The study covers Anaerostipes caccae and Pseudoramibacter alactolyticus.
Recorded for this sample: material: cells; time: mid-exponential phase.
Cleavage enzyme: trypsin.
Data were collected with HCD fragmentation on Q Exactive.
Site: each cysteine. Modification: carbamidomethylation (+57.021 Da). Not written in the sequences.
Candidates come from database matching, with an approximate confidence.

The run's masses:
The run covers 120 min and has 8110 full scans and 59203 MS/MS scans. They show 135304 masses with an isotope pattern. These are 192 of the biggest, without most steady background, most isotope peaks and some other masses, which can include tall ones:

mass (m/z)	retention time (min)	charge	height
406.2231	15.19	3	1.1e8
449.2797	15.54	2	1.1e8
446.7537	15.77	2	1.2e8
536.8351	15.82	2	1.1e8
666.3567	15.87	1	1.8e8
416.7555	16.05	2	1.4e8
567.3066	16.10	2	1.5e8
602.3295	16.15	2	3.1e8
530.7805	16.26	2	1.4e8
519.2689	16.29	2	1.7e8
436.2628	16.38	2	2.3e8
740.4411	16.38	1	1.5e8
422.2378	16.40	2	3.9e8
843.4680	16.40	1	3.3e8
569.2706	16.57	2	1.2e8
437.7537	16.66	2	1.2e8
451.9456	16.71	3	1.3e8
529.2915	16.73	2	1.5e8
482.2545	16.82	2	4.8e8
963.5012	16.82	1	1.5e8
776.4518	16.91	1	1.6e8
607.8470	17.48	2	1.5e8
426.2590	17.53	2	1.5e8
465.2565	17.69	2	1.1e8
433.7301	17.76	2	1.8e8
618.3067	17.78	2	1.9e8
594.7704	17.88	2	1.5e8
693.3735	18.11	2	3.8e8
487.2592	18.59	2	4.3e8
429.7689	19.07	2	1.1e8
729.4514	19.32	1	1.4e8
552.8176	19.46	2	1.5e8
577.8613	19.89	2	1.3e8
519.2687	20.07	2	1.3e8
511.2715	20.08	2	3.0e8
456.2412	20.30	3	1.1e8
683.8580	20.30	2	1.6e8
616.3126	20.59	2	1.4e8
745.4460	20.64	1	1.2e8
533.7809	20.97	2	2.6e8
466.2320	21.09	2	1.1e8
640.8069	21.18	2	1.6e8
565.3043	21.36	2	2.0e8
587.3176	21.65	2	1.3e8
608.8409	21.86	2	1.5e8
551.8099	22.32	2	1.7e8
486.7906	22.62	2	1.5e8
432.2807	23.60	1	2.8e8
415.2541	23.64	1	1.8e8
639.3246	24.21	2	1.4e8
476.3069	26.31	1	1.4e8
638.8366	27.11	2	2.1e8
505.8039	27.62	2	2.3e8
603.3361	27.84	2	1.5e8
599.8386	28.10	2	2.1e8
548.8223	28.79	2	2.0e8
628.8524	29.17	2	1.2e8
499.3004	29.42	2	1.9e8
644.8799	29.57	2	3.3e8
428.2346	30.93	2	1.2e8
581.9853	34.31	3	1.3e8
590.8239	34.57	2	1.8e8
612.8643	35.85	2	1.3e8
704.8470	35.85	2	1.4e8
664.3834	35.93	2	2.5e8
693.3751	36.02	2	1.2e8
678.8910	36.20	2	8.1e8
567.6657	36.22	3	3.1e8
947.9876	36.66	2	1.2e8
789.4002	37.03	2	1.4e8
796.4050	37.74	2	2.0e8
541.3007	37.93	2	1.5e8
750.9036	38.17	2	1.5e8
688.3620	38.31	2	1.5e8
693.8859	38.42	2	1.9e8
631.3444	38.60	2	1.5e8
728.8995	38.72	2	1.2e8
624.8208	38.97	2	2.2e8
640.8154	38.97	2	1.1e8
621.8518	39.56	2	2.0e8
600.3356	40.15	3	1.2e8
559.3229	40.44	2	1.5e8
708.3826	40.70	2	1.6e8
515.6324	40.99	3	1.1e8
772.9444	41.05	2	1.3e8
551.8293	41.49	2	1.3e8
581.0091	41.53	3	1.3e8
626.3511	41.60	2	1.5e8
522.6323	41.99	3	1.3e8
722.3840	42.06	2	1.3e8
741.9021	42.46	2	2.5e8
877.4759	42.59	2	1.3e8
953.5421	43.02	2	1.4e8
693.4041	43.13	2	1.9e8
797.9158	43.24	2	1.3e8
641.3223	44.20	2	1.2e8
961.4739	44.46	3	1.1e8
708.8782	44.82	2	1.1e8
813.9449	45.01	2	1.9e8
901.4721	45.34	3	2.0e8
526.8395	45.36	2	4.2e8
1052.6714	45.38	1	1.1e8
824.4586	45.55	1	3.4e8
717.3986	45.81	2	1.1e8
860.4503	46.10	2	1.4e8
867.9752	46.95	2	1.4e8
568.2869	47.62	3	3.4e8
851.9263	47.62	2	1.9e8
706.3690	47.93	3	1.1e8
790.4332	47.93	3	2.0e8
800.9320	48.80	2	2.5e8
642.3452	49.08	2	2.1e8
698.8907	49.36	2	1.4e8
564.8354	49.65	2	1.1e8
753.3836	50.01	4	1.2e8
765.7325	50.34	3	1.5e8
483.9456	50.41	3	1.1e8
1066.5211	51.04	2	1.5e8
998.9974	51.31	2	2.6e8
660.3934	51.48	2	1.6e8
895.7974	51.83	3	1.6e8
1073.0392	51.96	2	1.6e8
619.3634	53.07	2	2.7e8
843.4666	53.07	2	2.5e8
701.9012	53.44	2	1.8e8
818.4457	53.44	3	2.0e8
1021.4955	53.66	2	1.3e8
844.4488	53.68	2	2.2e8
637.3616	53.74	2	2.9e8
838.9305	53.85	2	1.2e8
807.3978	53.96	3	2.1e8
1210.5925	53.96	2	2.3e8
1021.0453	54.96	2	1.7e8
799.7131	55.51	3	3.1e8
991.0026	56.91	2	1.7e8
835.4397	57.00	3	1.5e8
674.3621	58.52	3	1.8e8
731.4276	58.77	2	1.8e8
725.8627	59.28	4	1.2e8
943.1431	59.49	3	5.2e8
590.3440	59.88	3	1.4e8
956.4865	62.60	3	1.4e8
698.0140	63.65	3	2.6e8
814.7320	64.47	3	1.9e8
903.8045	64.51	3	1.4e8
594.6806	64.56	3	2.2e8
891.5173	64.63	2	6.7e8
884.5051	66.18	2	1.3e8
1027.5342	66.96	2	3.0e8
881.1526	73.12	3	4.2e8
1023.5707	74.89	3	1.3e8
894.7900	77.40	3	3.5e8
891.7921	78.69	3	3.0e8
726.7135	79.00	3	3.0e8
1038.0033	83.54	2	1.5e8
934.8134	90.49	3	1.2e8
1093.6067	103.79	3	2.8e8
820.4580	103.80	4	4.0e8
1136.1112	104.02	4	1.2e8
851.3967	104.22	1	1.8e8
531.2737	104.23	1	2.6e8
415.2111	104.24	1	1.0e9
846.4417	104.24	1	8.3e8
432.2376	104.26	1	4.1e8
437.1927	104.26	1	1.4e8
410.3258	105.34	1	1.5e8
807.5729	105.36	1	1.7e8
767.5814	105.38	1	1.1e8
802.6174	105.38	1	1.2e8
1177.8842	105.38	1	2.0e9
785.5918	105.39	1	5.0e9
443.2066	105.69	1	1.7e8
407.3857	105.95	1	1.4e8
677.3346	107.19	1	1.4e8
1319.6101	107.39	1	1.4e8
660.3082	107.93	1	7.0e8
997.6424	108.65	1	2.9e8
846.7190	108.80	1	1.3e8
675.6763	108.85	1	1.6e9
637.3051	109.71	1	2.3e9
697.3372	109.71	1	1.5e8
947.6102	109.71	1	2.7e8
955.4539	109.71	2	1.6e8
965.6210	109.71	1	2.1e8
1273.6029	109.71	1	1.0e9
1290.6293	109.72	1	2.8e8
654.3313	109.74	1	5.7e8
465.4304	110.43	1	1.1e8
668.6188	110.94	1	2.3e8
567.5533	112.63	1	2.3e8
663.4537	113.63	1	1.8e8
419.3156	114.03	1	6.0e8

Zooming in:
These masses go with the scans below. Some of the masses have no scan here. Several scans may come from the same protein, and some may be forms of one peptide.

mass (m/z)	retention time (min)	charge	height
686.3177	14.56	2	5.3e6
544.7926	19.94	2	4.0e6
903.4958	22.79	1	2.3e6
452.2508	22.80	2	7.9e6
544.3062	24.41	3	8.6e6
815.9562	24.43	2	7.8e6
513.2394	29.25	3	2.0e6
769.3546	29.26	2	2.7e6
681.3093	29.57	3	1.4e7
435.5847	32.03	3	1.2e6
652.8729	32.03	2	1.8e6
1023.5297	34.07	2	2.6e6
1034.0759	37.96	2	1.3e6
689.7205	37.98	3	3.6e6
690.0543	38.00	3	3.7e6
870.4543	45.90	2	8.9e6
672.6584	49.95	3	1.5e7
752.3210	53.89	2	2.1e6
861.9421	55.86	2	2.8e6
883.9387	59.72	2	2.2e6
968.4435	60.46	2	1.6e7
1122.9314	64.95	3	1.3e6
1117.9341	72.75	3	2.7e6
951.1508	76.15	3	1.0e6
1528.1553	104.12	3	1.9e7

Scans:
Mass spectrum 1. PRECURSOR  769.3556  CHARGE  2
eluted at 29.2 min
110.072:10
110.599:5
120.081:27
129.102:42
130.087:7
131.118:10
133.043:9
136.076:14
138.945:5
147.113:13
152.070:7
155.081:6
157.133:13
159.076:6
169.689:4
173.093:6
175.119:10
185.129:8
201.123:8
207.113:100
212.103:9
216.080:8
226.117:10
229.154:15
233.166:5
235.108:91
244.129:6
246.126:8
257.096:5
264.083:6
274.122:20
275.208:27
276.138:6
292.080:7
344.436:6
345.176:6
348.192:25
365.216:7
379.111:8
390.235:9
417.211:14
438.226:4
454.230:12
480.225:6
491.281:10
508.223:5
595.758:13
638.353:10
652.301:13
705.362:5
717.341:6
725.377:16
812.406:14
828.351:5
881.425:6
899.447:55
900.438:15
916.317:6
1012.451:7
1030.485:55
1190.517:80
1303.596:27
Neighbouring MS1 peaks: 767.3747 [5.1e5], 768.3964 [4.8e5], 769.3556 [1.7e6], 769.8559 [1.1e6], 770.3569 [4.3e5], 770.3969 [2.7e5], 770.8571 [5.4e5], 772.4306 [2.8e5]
Best match: SFICMSSSFTDKK
How sure: 99%
Interpreted peaks:
110.072:10 <?>
110.599:5 <?>
120.081:27 <imm(F)>
129.102:42 <y1-18>
130.087:7 <y1-17>
131.118:10 <?>
133.043:9 <imm(C(cam))>
136.076:14 <?>
138.945:5 <?>
147.113:13 <y1>
152.070:7 <?>
155.081:6 <?>
157.133:13 <?>
159.076:6 <?>
169.689:4 <?>
173.093:6 <?>
175.119:10 <?>
185.129:8 <?>
201.123:8 <?>
207.113:100 <a2>
212.103:9 <?>
216.080:8 <?>
226.117:10 <?>
229.154:15 <?>
233.166:5 <?>
235.108:91 <b2>
244.129:6 <DK internal>
246.126:8 <IC-28 internal>
257.096:5 <?>
264.083:6 <CM-28 internal>
274.122:20 <IC internal>
275.208:27 <y2>
276.138:6 <?>
292.080:7 <CM internal>
344.436:6 <?>
345.176:6 <TDK internal>
348.192:25 <b3>
365.216:7 <?>
379.111:8 <CMS internal>
390.235:9 <y3>
417.211:14 <?>
438.226:4 <?>
454.230:12 <?>
480.225:6 <a4>
491.281:10 <y4>
508.223:5 <b4>
595.758:13 <y10^2>
638.353:10 <y5>
652.301:13 <y11^2>
705.362:5 <?>
717.341:6 <?>
725.377:16 <y6>
812.406:14 <y7>
828.351:5 <?>
881.425:6 <y8-18>
899.447:55 <y8>
900.438:15 <?>
916.317:6 <?>
1012.451:7 <?>
1030.485:55 <y9>
1190.517:80 <y10>
1303.596:27 <y11>

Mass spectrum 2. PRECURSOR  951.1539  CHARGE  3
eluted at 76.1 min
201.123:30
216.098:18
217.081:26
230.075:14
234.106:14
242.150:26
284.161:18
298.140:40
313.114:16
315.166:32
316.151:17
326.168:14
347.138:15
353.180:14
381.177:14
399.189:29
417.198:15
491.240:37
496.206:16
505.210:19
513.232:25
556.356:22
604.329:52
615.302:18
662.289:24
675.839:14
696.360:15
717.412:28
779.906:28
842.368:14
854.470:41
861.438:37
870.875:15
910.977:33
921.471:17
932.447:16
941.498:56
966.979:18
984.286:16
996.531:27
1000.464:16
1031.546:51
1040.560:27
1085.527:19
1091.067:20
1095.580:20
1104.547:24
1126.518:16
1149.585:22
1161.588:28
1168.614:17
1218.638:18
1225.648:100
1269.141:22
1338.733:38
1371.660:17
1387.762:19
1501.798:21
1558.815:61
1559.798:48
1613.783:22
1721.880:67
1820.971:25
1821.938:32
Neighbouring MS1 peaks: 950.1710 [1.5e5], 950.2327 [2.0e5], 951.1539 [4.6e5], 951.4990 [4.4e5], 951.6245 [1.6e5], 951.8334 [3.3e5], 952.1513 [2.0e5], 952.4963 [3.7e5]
Best match: DTVTNMQAGLVYGYIGQVSHIIGQMR
How sure: 90%
Interpreted peaks:
201.123:30 <TV internal>
216.098:18 <TN internal>
217.081:26 <b2>
230.075:14 <?>
234.106:14 <?>
242.150:26 <AGL internal>
284.161:18 <?>
298.140:40 <b3-18>
313.114:16 <?>
315.166:32 <VTN internal>
316.151:17 <b3>
326.168:14 <?>
347.138:15 <TNM internal>
353.180:14 <?>
381.177:14 <?>
399.189:29 <b4-18>
417.198:15 <b4>
491.240:37 <y4>
496.206:16 <?>
505.210:19 <?>
513.232:25 <b5-18>
556.356:22 <?>
604.329:52 <y5>
615.302:18 <?>
662.289:24 <b6>
675.839:14 <?>
696.360:15 <?>
717.412:28 <y6>
779.906:28 <y14^2>
842.368:14 <?>
854.470:41 <y7>
861.438:37 <y15^2>
870.875:15 <?>
910.977:33 <y16^2>
921.471:17 <?>
932.447:16 <?>
941.498:56 <y8>
966.979:18 <?>
984.286:16 <?>
996.531:27 <?>
1000.464:16 <?>
1031.546:51 <y19^2>
1040.560:27 <y9>
1085.527:19 <?>
1091.067:20 <?>
1095.580:20 <y20^2>
1104.547:24 <?>
1126.518:16 <?>
1149.585:22 <?>
1161.588:28 <?>
1168.614:17 <y10>
1218.638:18 <?>
1225.648:100 <y11>
1269.141:22 <?>
1338.733:38 <y12>
1371.660:17 <?>
1387.762:19 <?>
1501.798:21 <y13>
1558.815:61 <y14>
1559.798:48 <?>
1613.783:22 <?>
1721.880:67 <y15>
1820.971:25 <y16>
1821.938:32 <?>

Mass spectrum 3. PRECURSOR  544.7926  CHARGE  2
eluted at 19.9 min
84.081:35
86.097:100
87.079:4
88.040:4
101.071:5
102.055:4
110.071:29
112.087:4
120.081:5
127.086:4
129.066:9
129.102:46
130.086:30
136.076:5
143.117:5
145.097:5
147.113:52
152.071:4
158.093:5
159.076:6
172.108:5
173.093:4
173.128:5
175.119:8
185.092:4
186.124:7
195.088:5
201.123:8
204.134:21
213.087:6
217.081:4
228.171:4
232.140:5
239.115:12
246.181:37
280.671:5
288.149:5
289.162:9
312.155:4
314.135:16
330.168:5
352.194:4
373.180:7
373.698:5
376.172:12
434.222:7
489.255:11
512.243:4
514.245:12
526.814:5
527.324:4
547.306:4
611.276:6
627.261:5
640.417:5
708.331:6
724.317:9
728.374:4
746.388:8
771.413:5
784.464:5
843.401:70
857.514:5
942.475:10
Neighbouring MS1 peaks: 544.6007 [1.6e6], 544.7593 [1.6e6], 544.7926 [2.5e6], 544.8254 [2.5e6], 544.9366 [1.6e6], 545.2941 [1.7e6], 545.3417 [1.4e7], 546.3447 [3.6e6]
Best match: RMPELTDVK
How sure: 75%
Interpreted peaks:
84.081:35 <imm(K-17)>
86.097:100 <imm(L/I)>
87.079:4 <?>
88.040:4 <imm(D)>
101.071:5 <?>
102.055:4 <imm(E)>
110.071:29 <?>
112.087:4 <imm(R-17)>
120.081:5 <?>
127.086:4 <?>
129.066:9 <?>
129.102:46 <y1-18>
130.086:30 <y1-17>
136.076:5 <?>
143.117:5 <?>
145.097:5 <?>
147.113:52 <y1>
152.071:4 <?>
158.093:5 <?>
159.076:6 <?>
172.108:5 <?>
173.093:4 <?>
173.128:5 <?>
175.119:8 <?>
185.092:4 <?>
186.124:7 <?>
195.088:5 <?>
201.123:8 <?>
204.134:21 <?>
213.087:6 <?>
217.081:4 <TD internal>
228.171:4 <y2-18>
232.140:5 <?>
239.115:12 <?>
246.181:37 <y2>
280.671:5 <?>
288.149:5 <b2>
289.162:9 <?>
312.155:4 <LTD-18 internal>
314.135:16 <?>
330.168:5 <LTD internal>
352.194:4 <?>
373.180:7 <?>
373.698:5 <?>
376.172:12 <?>
434.222:7 <?>
489.255:11 <?>
512.243:4 <?>
514.245:12 <b4>
526.814:5 <?>
527.324:4 <?>
547.306:4 <?>
611.276:6 <?>
627.261:5 <?>
640.417:5 <?>
708.331:6 <?>
724.317:9 <?>
728.374:4 <b6>
746.388:8 <?>
771.413:5 <?>
784.464:5 <?>
843.401:70 <b7>
857.514:5 <?>
942.475:10 <b8>

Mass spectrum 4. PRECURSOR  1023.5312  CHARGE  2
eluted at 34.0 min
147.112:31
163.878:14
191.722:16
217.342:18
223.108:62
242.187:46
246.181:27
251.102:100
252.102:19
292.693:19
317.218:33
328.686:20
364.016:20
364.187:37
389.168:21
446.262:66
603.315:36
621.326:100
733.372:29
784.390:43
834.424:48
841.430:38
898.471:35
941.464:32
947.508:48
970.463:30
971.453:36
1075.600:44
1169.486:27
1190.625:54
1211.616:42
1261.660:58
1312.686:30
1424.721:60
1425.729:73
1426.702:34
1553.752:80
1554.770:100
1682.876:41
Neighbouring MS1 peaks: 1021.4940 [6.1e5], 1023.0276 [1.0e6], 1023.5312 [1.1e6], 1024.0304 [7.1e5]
Best match: SYLKEYADKLTTADEAVK isolated at M+1
How sure: 99%
Interpreted peaks:
147.112:31 <y1>
163.878:14 <?>
191.722:16 <?>
217.342:18 <?>
223.108:62 <a2>
242.187:46 <LK internal>
246.181:27 <y2>
251.102:100 <b2>
252.102:19 <?>
292.693:19 <?>
317.218:33 <y3>
328.686:20 <?>
364.016:20 <?>
364.187:37 <b3>
389.168:21 <TTAD internal>
446.262:66 <y4>
603.315:36 <b5-18>
621.326:100 <b5>
733.372:29 <y7>
784.390:43 <b6>
834.424:48 <y8>
841.430:38 <y15^2>
898.471:35 <?>
941.464:32 <b17-17^2>
947.508:48 <y9>
970.463:30 <b8>
971.453:36 <?>
1075.600:44 <y10>
1169.486:27 <?>
1190.625:54 <y11>
1211.616:42 <b10>
1261.660:58 <y12>
1312.686:30 <b11>
1424.721:60 <y13>
1425.729:73 <y13 isotope>
1426.702:34 <?>
1553.752:80 <y14>
1554.770:100 <?>
1682.876:41 <?>

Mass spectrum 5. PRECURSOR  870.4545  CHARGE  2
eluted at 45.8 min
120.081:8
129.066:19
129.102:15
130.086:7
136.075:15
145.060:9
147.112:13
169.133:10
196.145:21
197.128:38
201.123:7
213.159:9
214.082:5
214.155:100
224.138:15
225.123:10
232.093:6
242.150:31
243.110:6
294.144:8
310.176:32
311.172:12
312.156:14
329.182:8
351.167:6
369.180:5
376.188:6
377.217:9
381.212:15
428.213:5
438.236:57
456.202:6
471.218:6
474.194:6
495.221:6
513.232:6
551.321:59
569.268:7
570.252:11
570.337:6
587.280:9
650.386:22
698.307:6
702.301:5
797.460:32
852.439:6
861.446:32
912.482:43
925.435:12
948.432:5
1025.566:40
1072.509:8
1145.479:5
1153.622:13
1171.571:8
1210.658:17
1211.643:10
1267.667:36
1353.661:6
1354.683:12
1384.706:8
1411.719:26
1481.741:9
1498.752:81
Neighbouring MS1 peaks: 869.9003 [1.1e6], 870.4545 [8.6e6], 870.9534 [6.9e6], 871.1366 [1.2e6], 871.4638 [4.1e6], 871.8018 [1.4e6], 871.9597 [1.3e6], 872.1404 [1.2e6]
Best match: QISGSGGQLDFVLGAYK
How sure: 99%
Interpreted peaks:
120.081:8 <imm(F)>
129.066:19 <GA internal>
129.102:15 <y1-18>
130.086:7 <y1-17>
136.075:15 <imm(Y)>
145.060:9 <SG internal>
147.112:13 <y1>
169.133:10 <?>
196.145:21 <?>
197.128:38 <?>
201.123:7 <IS internal>
213.159:9 <VL internal>
214.082:5 <SGS-18 internal>
214.155:100 <a2>
224.138:15 <b2-18>
225.123:10 <b2-17>
232.093:6 <SGS internal>
242.150:31 <b2>
243.110:6 <GGQ internal>
294.144:8 <?>
310.176:32 <y2>
311.172:12 <b3-18>
312.156:14 <b3-17>
329.182:8 <b3>
351.167:6 <?>
369.180:5 <b4-17>
376.188:6 <LDF internal>
377.217:9 <?>
381.212:15 <y3>
428.213:5 <?>
438.236:57 <y4>
456.202:6 <?>
471.218:6 <?>
474.194:6 <?>
495.221:6 <?>
513.232:6 <b6-17>
551.321:59 <y5>
569.268:7 <b7-18>
570.252:11 <b7-17>
570.337:6 <?>
587.280:9 <b7>
650.386:22 <y6>
698.307:6 <b8-17>
702.301:5 <?>
797.460:32 <y7>
852.439:6 <?>
861.446:32 <prec-18^2>
912.482:43 <y8>
925.435:12 <b10-18>
948.432:5 <?>
1025.566:40 <y9>
1072.509:8 <b11-18>
1145.479:5 <?>
1153.622:13 <y10>
1171.571:8 <b12-18>
1210.658:17 <?>
1211.643:10 <?>
1267.667:36 <y12>
1353.661:6 <?>
1354.683:12 <?>
1384.706:8 <?>
1411.719:26 <y14>
1481.741:9 <?>
1498.752:81 <y15>

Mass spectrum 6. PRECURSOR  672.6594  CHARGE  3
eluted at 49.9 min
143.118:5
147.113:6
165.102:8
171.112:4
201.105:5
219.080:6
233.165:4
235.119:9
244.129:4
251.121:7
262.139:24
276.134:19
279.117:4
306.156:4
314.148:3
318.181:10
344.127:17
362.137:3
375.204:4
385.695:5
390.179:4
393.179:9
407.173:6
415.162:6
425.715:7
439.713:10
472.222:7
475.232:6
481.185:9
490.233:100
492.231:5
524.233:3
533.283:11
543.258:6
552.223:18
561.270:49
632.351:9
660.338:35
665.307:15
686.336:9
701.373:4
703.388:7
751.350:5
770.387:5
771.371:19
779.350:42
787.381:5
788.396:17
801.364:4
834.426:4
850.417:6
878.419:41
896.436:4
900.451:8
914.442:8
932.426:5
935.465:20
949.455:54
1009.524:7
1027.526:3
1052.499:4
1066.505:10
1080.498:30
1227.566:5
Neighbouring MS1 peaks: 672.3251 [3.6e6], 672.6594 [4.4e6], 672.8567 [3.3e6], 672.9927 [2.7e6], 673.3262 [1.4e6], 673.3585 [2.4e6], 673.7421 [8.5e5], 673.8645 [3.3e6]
Best match: DMPHALNVAMFQVAPMDK isolated at M+1
How sure: 99%
Interpreted peaks:
143.118:5 <VA-28 internal>
147.113:6 <y1>
165.102:8 <?>
171.112:4 <VA internal>
201.105:5 <?>
219.080:6 <a2>
233.165:4 <?>
235.119:9 <PH internal>
244.129:4 <y2-18>
251.121:7 <MF-28 internal>
262.139:24 <y2>
276.134:19 <FQ internal>
279.117:4 <MF internal>
306.156:4 <PHA internal>
314.148:3 <?>
318.181:10 <?>
344.127:17 <b3>
362.137:3 <?>
375.204:4 <FQV internal>
385.695:5 <y7-18^2>
390.179:4 <b7^2>
393.179:9 <y3>
407.173:6 <MFQ internal>
415.162:6 <APMD internal>
425.715:7 <?>
439.713:10 <b8^2>
472.222:7 <y4-18>
475.232:6 <b9^2>
481.185:9 <b4>
490.233:100 <y4>
492.231:5 <?>
524.233:3 <?>
533.283:11 <PHALN internal>
543.258:6 <y5-18>
552.223:18 <b5>
561.270:49 <y5>
632.351:9 <PHALNV internal>
660.338:35 <y6>
665.307:15 <b6>
686.336:9 <?>
701.373:4 <?>
703.388:7 <?>
751.350:5 <a7>
770.387:5 <y7-18>
771.371:19 <y7-17>
779.350:42 <b7>
787.381:5 <?>
788.396:17 <y7>
801.364:4 <?>
834.426:4 <?>
850.417:6 <?>
878.419:41 <b8>
896.436:4 <?>
900.451:8 <?>
914.442:8 <?>
932.426:5 <b9-17>
935.465:20 <y8>
949.455:54 <b9>
1009.524:7 <?>
1027.526:3 <?>
1052.499:4 <a10>
1066.505:10 <y9>
1080.498:30 <b10>
1227.566:5 <b11>

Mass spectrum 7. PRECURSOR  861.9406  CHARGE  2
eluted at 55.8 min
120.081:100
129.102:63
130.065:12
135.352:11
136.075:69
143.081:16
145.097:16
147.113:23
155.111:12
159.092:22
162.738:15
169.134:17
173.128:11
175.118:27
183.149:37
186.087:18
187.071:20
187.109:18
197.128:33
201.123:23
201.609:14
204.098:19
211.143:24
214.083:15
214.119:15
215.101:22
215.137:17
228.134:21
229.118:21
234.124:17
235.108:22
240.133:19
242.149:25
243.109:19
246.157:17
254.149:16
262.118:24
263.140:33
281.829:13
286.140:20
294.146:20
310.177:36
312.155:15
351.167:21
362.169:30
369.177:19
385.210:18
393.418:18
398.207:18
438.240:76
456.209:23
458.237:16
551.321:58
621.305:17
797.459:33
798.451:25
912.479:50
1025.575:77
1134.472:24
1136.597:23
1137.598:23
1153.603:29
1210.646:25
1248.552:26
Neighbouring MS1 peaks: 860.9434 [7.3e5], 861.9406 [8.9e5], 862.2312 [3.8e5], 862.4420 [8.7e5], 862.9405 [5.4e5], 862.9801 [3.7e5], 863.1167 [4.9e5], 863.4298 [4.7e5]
Compared with scan 5, the neutral mass is about 17.03 Da lighter. The peaks in common include that scan's y1, y2, y4, y5, y7, y8 and y9. Moved by the same mass: scan 5's b3 to 312.16.
Best match: [-17.0265]-QISGSGGQLDFVLGAYK
How sure: 99%
Interpreted peaks:
120.081:100 <imm(F)>
129.102:63 <y1-18>
130.065:12 <?>
135.352:11 <?>
136.075:69 <imm(Y)>
143.081:16 <?>
145.097:16 <?>
147.113:23 <y1>
155.111:12 <?>
159.092:22 <?>
162.738:15 <?>
169.134:17 <?>
173.128:11 <IS-28 internal>
175.118:27 <?>
183.149:37 <?>
186.087:18 <GQ internal>
187.071:20 <?>
187.109:18 <?>
197.128:33 <a2>
201.123:23 <IS internal>
201.609:14 <?>
204.098:19 <?>
211.143:24 <?>
214.083:15 <?>
214.119:15 <?>
215.101:22 <?>
215.137:17 <?>
228.134:21 <?>
229.118:21 <LD internal>
234.124:17 <?>
235.108:22 <AY internal>
240.133:19 <?>
242.149:25 <QL internal>
243.109:19 <GGQ internal>
246.157:17 <?>
254.149:16 <?>
262.118:24 <?>
263.140:33 <?>
281.829:13 <?>
286.140:20 <?>
294.146:20 <b3-18>
310.177:36 <y2>
312.155:15 <b3>
351.167:21 <b4-18>
362.169:30 <DFV internal>
369.177:19 <b4>
385.210:18 <?>
393.418:18 <?>
398.207:18 <?>
438.240:76 <y4>
456.209:23 <b5>
458.237:16 <?>
551.321:58 <y5>
621.305:17 <?>
797.459:33 <y7>
798.451:25 <?>
912.479:50 <y8>
1025.575:77 <y9>
1134.472:24 <?>
1136.597:23 <y10-17>
1137.598:23 <y10-17 isotope>
1153.603:29 <?>
1210.646:25 <y11>
1248.552:26 <?>

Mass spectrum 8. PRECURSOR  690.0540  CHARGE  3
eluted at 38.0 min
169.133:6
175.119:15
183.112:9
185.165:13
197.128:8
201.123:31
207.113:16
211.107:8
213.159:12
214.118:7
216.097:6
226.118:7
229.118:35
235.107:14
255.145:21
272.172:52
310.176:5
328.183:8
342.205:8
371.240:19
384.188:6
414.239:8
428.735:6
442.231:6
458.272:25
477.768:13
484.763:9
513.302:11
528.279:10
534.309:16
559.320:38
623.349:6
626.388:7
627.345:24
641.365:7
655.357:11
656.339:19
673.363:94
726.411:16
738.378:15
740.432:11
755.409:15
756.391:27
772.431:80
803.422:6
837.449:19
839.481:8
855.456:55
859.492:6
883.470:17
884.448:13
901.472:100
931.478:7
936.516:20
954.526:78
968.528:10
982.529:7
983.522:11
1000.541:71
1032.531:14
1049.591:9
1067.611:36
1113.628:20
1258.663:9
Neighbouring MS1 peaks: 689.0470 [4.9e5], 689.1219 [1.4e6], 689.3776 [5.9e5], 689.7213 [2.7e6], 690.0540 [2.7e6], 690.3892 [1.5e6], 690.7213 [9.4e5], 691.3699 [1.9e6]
Best match: EVVNKADVVIVEVNTSVPR isolated at M+1
How sure: 99%
Interpreted peaks:
169.133:6 <VP-28 internal>
175.119:15 <y1>
183.112:9 <?>
185.165:13 <VI-28 internal>
197.128:8 <VP internal>
201.123:31 <a2>
207.113:16 <?>
211.107:8 <b2-18>
213.159:12 <VI internal>
214.118:7 <VN internal>
216.097:6 <NT internal>
226.118:7 <?>
229.118:35 <b2>
235.107:14 <?>
255.145:21 <y2-17>
272.172:52 <y2>
310.176:5 <b3-18>
328.183:8 <b3>
342.205:8 <IVE internal>
371.240:19 <y3>
384.188:6 <?>
414.239:8 <?>
428.735:6 <?>
442.231:6 <b4>
458.272:25 <y4>
477.768:13 <b9^2>
484.763:9 <?>
513.302:11 <?>
528.279:10 <?>
534.309:16 <b10^2>
559.320:38 <y5>
623.349:6 <b6-18>
626.388:7 <?>
627.345:24 <?>
641.365:7 <b6>
655.357:11 <y6-18>
656.339:19 <y6-17>
673.363:94 <y6>
726.411:16 <?>
738.378:15 <b7-18>
740.432:11 <?>
755.409:15 <y7-17>
756.391:27 <b7>
772.431:80 <y7>
803.422:6 <?>
837.449:19 <b8-18>
839.481:8 <?>
855.456:55 <b8>
859.492:6 <?>
883.470:17 <y8-18>
884.448:13 <y8-17>
901.472:100 <y8>
931.478:7 <?>
936.516:20 <b9-18>
954.526:78 <b9>
968.528:10 <?>
982.529:7 <y9-18>
983.522:11 <y9-17>
1000.541:71 <y9>
1032.531:14 <?>
1049.591:9 <b10-18>
1067.611:36 <b10>
1113.628:20 <y10>
1258.663:9 <?>

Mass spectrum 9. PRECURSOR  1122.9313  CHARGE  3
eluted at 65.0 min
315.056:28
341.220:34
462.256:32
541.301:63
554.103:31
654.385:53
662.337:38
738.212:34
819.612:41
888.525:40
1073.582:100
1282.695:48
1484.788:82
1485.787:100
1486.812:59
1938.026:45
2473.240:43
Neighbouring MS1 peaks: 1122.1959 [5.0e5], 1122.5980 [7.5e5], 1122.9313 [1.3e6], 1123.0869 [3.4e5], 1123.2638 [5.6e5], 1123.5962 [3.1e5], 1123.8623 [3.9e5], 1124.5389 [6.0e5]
Best match: QIVAEIPDGATLQLGIGGM[+15.9949]PNTVGQLIAESDLK isolated at M+2
How sure: 50%
Next best: QIVAEIP[+15.9949]DGATLQLGIGGMPNTVGQLIAESDLK isolated at M+2 [5%]
Interpreted peaks (first sequence):
315.056:28 <?>
341.220:34 <b3>
462.256:32 <y4>
541.301:63 <b5>
554.103:31 <?>
654.385:53 <b6>
662.337:38 <y6>
738.212:34 <?>
819.612:41 <?>
888.525:40 <?>
1073.582:100 <y10>
1282.695:48 <?>
1484.788:82 <y14>
1485.787:100 <y14 isotope>
1486.812:59 <?>
1938.026:45 <?>
2473.240:43 <?>

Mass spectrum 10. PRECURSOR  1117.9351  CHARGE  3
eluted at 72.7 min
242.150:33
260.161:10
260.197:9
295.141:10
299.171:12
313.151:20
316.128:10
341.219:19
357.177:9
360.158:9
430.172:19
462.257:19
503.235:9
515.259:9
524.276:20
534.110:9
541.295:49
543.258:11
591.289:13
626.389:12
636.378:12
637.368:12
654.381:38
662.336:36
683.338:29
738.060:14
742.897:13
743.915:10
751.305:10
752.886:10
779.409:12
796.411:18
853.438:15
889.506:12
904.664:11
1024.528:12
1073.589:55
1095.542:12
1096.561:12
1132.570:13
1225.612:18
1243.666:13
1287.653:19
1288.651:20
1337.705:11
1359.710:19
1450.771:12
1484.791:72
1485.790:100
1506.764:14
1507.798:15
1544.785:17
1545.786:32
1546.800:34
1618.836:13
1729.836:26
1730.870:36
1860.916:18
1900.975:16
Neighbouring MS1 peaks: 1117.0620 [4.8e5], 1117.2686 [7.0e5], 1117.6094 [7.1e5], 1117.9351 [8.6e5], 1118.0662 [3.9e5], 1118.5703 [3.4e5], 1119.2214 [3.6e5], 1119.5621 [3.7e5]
Best match: QIVAEIPDGATLQLGIGGMPNTVGQLIAESDLK isolated at M+3
How sure: 60%
Next best: QIVAEIPDGATLQ[+0.9840]LGIGGMPNTVGQLIAESDLK isolated at M+2 [20%]; QIVAEIPDGATLQLGIGGMPN[+0.9840]TVGQLIAESDLK isolated at M+2 [5%]
Interpreted peaks (first sequence):
242.150:33 <b2>
260.161:10 <?>
260.197:9 <y2>
295.141:10 <PNT-18 internal>
299.171:12 <QLG internal>
313.151:20 <PNT internal>
316.128:10 <?>
341.219:19 <b3>
357.177:9 <?>
360.158:9 <?>
430.172:19 <?>
462.257:19 <y4>
503.235:9 <?>
515.259:9 <?>
524.276:20 <b5-17>
534.110:9 <?>
541.295:49 <b5>
543.258:11 <?>
591.289:13 <y5>
626.389:12 <a6>
636.378:12 <b6-18>
637.368:12 <?>
654.381:38 <b6>
662.336:36 <y6>
683.338:29 <?>
738.060:14 <?>
742.897:13 <y14^2>
743.915:10 <?>
751.305:10 <?>
752.886:10 <?>
779.409:12 <?>
796.411:18 <?>
853.438:15 <?>
889.506:12 <?>
904.664:11 <?>
1024.528:12 <?>
1073.589:55 <y10>
1095.542:12 <?>
1096.561:12 <?>
1132.570:13 <?>
1225.612:18 <?>
1243.666:13 <?>
1287.653:19 <?>
1288.651:20 <?>
1337.705:11 <?>
1359.710:19 <?>
1450.771:12 <?>
1484.791:72 <y14>
1485.790:100 <y14 isotope>
1506.764:14 <?>
1507.798:15 <?>
1544.785:17 <?>
1545.786:32 <y31-17^2>
1546.800:34 <?>
1618.836:13 <?>
1729.836:26 <?>
1730.870:36 <?>
1860.916:18 <?>
1900.975:16 <?>

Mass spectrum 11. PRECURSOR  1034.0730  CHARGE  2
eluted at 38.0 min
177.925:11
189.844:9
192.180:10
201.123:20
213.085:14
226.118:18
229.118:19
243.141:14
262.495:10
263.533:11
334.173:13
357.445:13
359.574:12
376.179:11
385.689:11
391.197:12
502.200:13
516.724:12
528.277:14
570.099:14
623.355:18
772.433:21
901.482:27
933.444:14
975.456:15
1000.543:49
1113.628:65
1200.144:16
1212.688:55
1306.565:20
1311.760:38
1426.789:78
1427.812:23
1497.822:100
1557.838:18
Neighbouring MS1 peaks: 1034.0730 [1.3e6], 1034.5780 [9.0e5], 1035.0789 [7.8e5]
Best match: EVVNKADVVIVEVNTSVPR
How sure: 99%
Interpreted peaks:
177.925:11 <?>
189.844:9 <?>
192.180:10 <?>
201.123:20 <a2>
213.085:14 <?>
226.118:18 <?>
229.118:19 <b2>
243.141:14 <?>
262.495:10 <?>
263.533:11 <?>
334.173:13 <?>
357.445:13 <?>
359.574:12 <?>
376.179:11 <?>
385.689:11 <?>
391.197:12 <?>
502.200:13 <?>
516.724:12 <?>
528.277:14 <?>
570.099:14 <?>
623.355:18 <b6-18>
772.433:21 <y7>
901.482:27 <y8>
933.444:14 <?>
975.456:15 <?>
1000.543:49 <y9>
1113.628:65 <y10>
1200.144:16 <?>
1212.688:55 <y11>
1306.565:20 <?>
1311.760:38 <y12>
1426.789:78 <y13>
1427.812:23 <?>
1497.822:100 <y14>
1557.838:18 <?>

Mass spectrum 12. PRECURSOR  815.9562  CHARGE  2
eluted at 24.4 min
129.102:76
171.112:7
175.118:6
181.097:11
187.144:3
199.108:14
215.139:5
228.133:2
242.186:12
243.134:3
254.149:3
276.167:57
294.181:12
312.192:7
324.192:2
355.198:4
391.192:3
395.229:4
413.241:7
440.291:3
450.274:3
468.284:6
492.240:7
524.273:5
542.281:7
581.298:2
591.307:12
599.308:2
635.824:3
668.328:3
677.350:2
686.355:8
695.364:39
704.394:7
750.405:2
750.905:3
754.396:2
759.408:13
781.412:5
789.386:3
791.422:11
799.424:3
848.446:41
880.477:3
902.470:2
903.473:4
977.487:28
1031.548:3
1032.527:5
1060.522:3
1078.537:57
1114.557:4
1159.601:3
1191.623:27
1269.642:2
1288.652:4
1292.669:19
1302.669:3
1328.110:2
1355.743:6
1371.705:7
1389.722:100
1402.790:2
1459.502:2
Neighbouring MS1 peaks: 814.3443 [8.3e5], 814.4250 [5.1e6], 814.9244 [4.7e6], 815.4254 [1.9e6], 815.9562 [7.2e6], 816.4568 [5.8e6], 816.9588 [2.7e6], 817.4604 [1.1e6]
Best match: IKPTLTEGSIVTDTR
How sure: 99%
Interpreted peaks:
129.102:76 <?>
171.112:7 <PT-28 internal>
175.118:6 <y1>
181.097:11 <PT-18 internal>
187.144:3 <TL-28 internal>
199.108:14 <PT internal>
215.139:5 <TL internal>
228.133:2 <?>
242.186:12 <b2>
243.134:3 <?>
254.149:3 <?>
276.167:57 <y2>
294.181:12 <PTL-18 internal>
312.192:7 <PTL internal>
324.192:2 <?>
355.198:4 <?>
391.192:3 <y3>
395.229:4 <?>
413.241:7 <PTLT internal>
440.291:3 <b4>
450.274:3 <?>
468.284:6 <?>
492.240:7 <y4>
524.273:5 <?>
542.281:7 <PTLTE internal>
581.298:2 <?>
591.307:12 <y5>
599.308:2 <?>
635.824:3 <?>
668.328:3 <?>
677.350:2 <?>
686.355:8 <y13-18^2>
695.364:39 <y13^2>
704.394:7 <y6>
750.405:2 <y14-18^2>
750.905:3 <y14-17^2>
754.396:2 <?>
759.408:13 <y14^2>
781.412:5 <?>
789.386:3 <?>
791.422:11 <y7>
799.424:3 <?>
848.446:41 <y8>
880.477:3 <?>
902.470:2 <?>
903.473:4 <?>
977.487:28 <y9>
1031.548:3 <?>
1032.527:5 <?>
1060.522:3 <y10-18>
1078.537:57 <y10>
1114.557:4 <?>
1159.601:3 <?>
1191.623:27 <y11>
1269.642:2 <?>
1288.652:4 <?>
1292.669:19 <y12>
1302.669:3 <?>
1328.110:2 <?>
1355.743:6 <b13>
1371.705:7 <y13-18>
1389.722:100 <y13>
1402.790:2 <?>
1459.502:2 <?>

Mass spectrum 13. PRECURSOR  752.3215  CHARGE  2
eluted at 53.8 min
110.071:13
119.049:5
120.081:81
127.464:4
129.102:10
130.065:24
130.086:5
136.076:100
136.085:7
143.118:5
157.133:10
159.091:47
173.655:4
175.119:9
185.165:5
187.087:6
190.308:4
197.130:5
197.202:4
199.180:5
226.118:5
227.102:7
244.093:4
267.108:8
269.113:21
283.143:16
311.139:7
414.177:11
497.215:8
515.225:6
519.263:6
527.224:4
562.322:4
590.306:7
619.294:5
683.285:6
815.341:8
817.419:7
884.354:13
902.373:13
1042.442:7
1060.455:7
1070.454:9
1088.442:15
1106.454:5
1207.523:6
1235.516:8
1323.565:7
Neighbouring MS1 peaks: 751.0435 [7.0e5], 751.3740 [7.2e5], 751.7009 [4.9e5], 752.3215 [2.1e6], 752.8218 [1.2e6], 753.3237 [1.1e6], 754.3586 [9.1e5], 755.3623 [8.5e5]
Best match: EHFTWNSWFYS
How sure: 99%
Interpreted peaks:
110.071:13 <imm(H)>
119.049:5 <?>
120.081:81 <imm(F)>
127.464:4 <?>
129.102:10 <?>
130.065:24 <?>
130.086:5 <?>
136.076:100 <imm(Y)>
136.085:7 <?>
143.118:5 <?>
157.133:10 <?>
159.091:47 <imm(W)>
173.655:4 <?>
175.119:9 <?>
185.165:5 <?>
187.087:6 <?>
190.308:4 <?>
197.130:5 <?>
197.202:4 <?>
199.180:5 <?>
226.118:5 <?>
227.102:7 <?>
244.093:4 <?>
267.108:8 <b2>
269.113:21 <y2>
283.143:16 <FY-28 internal>
311.139:7 <FY internal>
414.177:11 <b3>
497.215:8 <b4-18>
515.225:6 <b4>
519.263:6 <?>
527.224:4 <?>
562.322:4 <?>
590.306:7 <?>
619.294:5 <?>
683.285:6 <b5-18>
815.341:8 <b6>
817.419:7 <?>
884.354:13 <b7-18>
902.373:13 <b7>
1042.442:7 <?>
1060.455:7 <a8>
1070.454:9 <b8-18>
1088.442:15 <b8>
1106.454:5 <?>
1207.523:6 <a9>
1235.516:8 <b9>
1323.565:7 <?>

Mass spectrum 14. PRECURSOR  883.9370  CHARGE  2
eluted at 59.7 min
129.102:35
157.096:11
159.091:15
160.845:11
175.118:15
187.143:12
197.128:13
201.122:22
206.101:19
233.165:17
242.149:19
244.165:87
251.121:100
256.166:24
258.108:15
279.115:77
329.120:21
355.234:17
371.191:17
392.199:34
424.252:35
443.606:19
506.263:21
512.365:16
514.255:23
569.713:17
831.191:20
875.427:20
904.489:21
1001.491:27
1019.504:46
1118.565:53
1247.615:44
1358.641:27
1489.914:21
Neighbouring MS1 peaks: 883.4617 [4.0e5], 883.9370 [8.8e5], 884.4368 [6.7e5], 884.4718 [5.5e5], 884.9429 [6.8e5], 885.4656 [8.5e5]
Best match: MFLQEVDGIDIFDPK
How sure: 99%
Interpreted peaks:
129.102:35 <y1-18>
157.096:11 <?>
159.091:15 <?>
160.845:11 <?>
175.118:15 <?>
187.143:12 <?>
197.128:13 <?>
201.122:22 <?>
206.101:19 <?>
233.165:17 <?>
242.149:19 <LQ internal>
244.165:87 <y2>
251.121:100 <a2>
256.166:24 <?>
258.108:15 <QE internal>
279.115:77 <b2>
329.120:21 <?>
355.234:17 <?>
371.191:17 <LQE internal>
392.199:34 <b3>
424.252:35 <?>
443.606:19 <?>
506.263:21 <y4>
512.365:16 <?>
514.255:23 <?>
569.713:17 <?>
831.191:20 <?>
875.427:20 <prec-17^2>
904.489:21 <y8>
1001.491:27 <y9-18>
1019.504:46 <y9>
1118.565:53 <y10>
1247.615:44 <y11>
1358.641:27 <y12-17>
1489.914:21 <?>

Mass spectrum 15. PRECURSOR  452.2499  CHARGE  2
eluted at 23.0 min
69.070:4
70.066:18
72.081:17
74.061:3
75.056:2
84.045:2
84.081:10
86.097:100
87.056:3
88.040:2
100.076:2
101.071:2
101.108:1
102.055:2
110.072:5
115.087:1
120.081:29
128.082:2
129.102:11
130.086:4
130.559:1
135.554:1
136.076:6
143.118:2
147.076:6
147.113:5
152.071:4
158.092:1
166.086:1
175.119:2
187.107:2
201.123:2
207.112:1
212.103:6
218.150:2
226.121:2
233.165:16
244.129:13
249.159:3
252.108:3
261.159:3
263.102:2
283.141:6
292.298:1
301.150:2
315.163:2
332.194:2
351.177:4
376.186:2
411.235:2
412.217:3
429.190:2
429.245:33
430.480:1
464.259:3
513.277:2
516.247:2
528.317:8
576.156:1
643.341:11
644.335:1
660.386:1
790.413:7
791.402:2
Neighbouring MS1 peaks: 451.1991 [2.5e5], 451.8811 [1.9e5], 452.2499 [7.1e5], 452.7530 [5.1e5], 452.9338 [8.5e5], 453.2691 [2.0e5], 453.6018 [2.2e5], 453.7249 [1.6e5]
Best match: IFDVPNAK
How sure: 99%
Interpreted peaks:
69.070:4 <?>
70.066:18 <imm(P)>
72.081:17 <imm(V)>
74.061:3 <?>
75.056:2 <?>
84.045:2 <?>
84.081:10 <imm(K-17)>
86.097:100 <imm(L/I)>
87.056:3 <imm(N)>
88.040:2 <imm(D)>
100.076:2 <?>
101.071:2 <?>
101.108:1 <imm(K)>
102.055:2 <?>
110.072:5 <?>
115.087:1 <?>
120.081:29 <imm(F)>
128.082:2 <?>
129.102:11 <y1-18>
130.086:4 <y1-17>
130.559:1 <?>
135.554:1 <?>
136.076:6 <?>
143.118:2 <?>
147.076:6 <?>
147.113:5 <y1>
152.071:4 <?>
158.092:1 <?>
166.086:1 <?>
175.119:2 <?>
187.107:2 <?>
201.123:2 <y2-17>
207.112:1 <?>
212.103:6 <PN internal>
218.150:2 <y2>
226.121:2 <?>
233.165:16 <a2>
244.129:13 <?>
249.159:3 <?>
252.108:3 <?>
261.159:3 <b2>
263.102:2 <FD internal>
283.141:6 <PNA internal>
292.298:1 <?>
301.150:2 <?>
315.163:2 <y3-17>
332.194:2 <y3>
351.177:4 <?>
376.186:2 <b3>
411.235:2 <y4-18>
412.217:3 <y4-17>
429.190:2 <?>
429.245:33 <y4>
430.480:1 <?>
464.259:3 <?>
513.277:2 <?>
516.247:2 <?>
528.317:8 <y5>
576.156:1 <?>
643.341:11 <y6>
644.335:1 <?>
660.386:1 <?>
790.413:7 <y7>
791.402:2 <?>

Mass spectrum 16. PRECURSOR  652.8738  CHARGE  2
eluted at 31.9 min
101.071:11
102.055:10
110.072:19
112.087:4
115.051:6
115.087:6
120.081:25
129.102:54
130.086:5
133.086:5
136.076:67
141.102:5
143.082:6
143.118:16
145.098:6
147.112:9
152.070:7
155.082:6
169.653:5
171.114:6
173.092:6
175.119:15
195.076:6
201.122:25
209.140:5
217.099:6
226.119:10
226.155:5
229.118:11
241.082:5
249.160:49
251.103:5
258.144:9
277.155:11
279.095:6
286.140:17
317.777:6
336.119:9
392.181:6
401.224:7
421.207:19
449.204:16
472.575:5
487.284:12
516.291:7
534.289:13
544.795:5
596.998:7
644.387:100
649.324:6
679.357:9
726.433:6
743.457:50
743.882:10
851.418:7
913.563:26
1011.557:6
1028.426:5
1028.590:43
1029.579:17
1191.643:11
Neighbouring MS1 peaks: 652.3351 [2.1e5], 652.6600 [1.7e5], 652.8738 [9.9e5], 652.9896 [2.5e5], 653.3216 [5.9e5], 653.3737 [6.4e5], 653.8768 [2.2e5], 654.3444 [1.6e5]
Best match: IYN[+0.9840]GIVPFRPK
How sure: 99%
Interpreted peaks:
101.071:11 <?>
102.055:10 <?>
110.072:19 <?>
112.087:4 <imm(R-17)>
115.051:6 <?>
115.087:6 <?>
120.081:25 <imm(F)>
129.102:54 <y1-18>
130.086:5 <y1-17>
133.086:5 <?>
136.076:67 <imm(Y)>
141.102:5 <?>
143.082:6 <?>
143.118:16 <GI-28 internal>
145.098:6 <?>
147.112:9 <y1>
152.070:7 <?>
155.082:6 <?>
169.653:5 <?>
171.114:6 <GI internal>
173.092:6 <?>
175.119:15 <?>
195.076:6 <?>
201.122:25 <?>
209.140:5 <?>
217.099:6 <?>
226.119:10 <?>
226.155:5 <y2-18>
229.118:11 <?>
241.082:5 <?>
249.160:49 <a2>
251.103:5 <?>
258.144:9 <?>
277.155:11 <b2>
279.095:6 <?>
286.140:17 <N[+0.9840]GI internal>
317.777:6 <?>
336.119:9 <YN[+0.9840]G internal>
392.181:6 <b3>
401.224:7 <?>
421.207:19 <a4>
449.204:16 <b4>
472.575:5 <?>
487.284:12 <?>
516.291:7 <?>
534.289:13 <?>
544.795:5 <?>
596.998:7 <?>
644.387:100 <y5>
649.324:6 <?>
679.357:9 <?>
726.433:6 <y6-17>
743.457:50 <y6>
743.882:10 <?>
851.418:7 <?>
913.563:26 <y8>
1011.557:6 <y9-17>
1028.426:5 <?>
1028.590:43 <y9>
1029.579:17 <?>
1191.643:11 <y10>

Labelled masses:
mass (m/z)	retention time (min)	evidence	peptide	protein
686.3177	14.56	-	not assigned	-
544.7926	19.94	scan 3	RMPELTDVK (uncertain)	Butyryl-CoA:acetate CoA-transferase (E6MJR7), if the peptide is right
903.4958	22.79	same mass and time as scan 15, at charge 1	IFDVPNAK	Butyryl-CoA:acetate CoA-transferase (E6MJR7)
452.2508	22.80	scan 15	IFDVPNAK	Butyryl-CoA:acetate CoA-transferase (E6MJR7)
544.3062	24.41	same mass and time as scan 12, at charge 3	IKPTLTEGSIVTDTR	Butyryl-CoA:acetate CoA-transferase (E6MJR7)
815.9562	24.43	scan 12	IKPTLTEGSIVTDTR	Butyryl-CoA:acetate CoA-transferase (E6MJR7)
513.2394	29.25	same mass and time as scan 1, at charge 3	SFICMSSSFTDKK	Butyryl-CoA:acetate CoA-transferase (E6MJR7)
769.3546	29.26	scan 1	SFICMSSSFTDKK	Butyryl-CoA:acetate CoA-transferase (E6MJR7)
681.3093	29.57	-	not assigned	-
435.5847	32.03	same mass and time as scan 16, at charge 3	IYN[+0.9840]GIVPFRPK	Butyryl-CoA:acetate CoA-transferase (E6MJR7)
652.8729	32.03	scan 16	IYN[+0.9840]GIVPFRPK	Butyryl-CoA:acetate CoA-transferase (E6MJR7)
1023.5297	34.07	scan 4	SYLKEYADKLTTADEAVK isolated at M+1	Butyryl-CoA:acetate CoA-transferase (E6MJR7)
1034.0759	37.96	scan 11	EVVNKADVVIVEVNTSVPR	Butyryl-CoA:acetate CoA-transferase (E6MJR7)
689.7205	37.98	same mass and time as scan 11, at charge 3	EVVNKADVVIVEVNTSVPR	Butyryl-CoA:acetate CoA-transferase (E6MJR7)
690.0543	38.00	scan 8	EVVNKADVVIVEVNTSVPR isolated at M+1	Butyryl-CoA:acetate CoA-transferase (E6MJR7)
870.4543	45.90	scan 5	QISGSGGQLDFVLGAYK	Butyryl-CoA:acetate CoA-transferase (E6MJR7)
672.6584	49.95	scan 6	DMPHALNVAMFQVAPMDK isolated at M+1	Butyryl-CoA:acetate CoA-transferase (E6MJR7)
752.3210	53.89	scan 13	EHFTWNSWFYS	Butyryl-CoA:acetate CoA-transferase (E6MJR7)
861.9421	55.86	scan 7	[-17.0265]-QISGSGGQLDFVLGAYK	Butyryl-CoA:acetate CoA-transferase (E6MJR7)
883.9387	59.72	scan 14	MFLQEVDGIDIFDPK	coaX
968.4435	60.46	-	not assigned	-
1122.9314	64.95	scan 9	QIVAEIPDGATLQLGIGGM[+15.9949]PNTVGQLIAESDLK isolated at M+2 (only a guess)	Butyryl-CoA:acetate CoA-transferase (E6MJR7), if the peptide is right
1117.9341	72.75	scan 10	QIVAEIPDGATLQLGIGGMPNTVGQLIAESDLK isolated at M+3 (uncertain)	Butyryl-CoA:acetate CoA-transferase (E6MJR7)
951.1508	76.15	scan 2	DTVTNMQAGLVYGYIGQVSHIIGQMR	coaX
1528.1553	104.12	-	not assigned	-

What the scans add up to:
- Scans 1, 4, 5, 6, 7, 8, 10, 11, 12, 13, 15 and 16: 10 peptides of Butyryl-CoA:acetate CoA-transferase (HMP0721_2252, E6MJR7). These scans cover residues 2-19, 55-84, 112-129, 144-162, 205-237, 336-352, 358-370 and 377-391 of its 446 residues. Scans 3 and 9 may belong here too.
- Scans 2 and 14: 2 peptides of Type III pantothenate kinase (coaX, E6MGL4). These scans cover residues 183-208 and 227-241 of its 264 residues.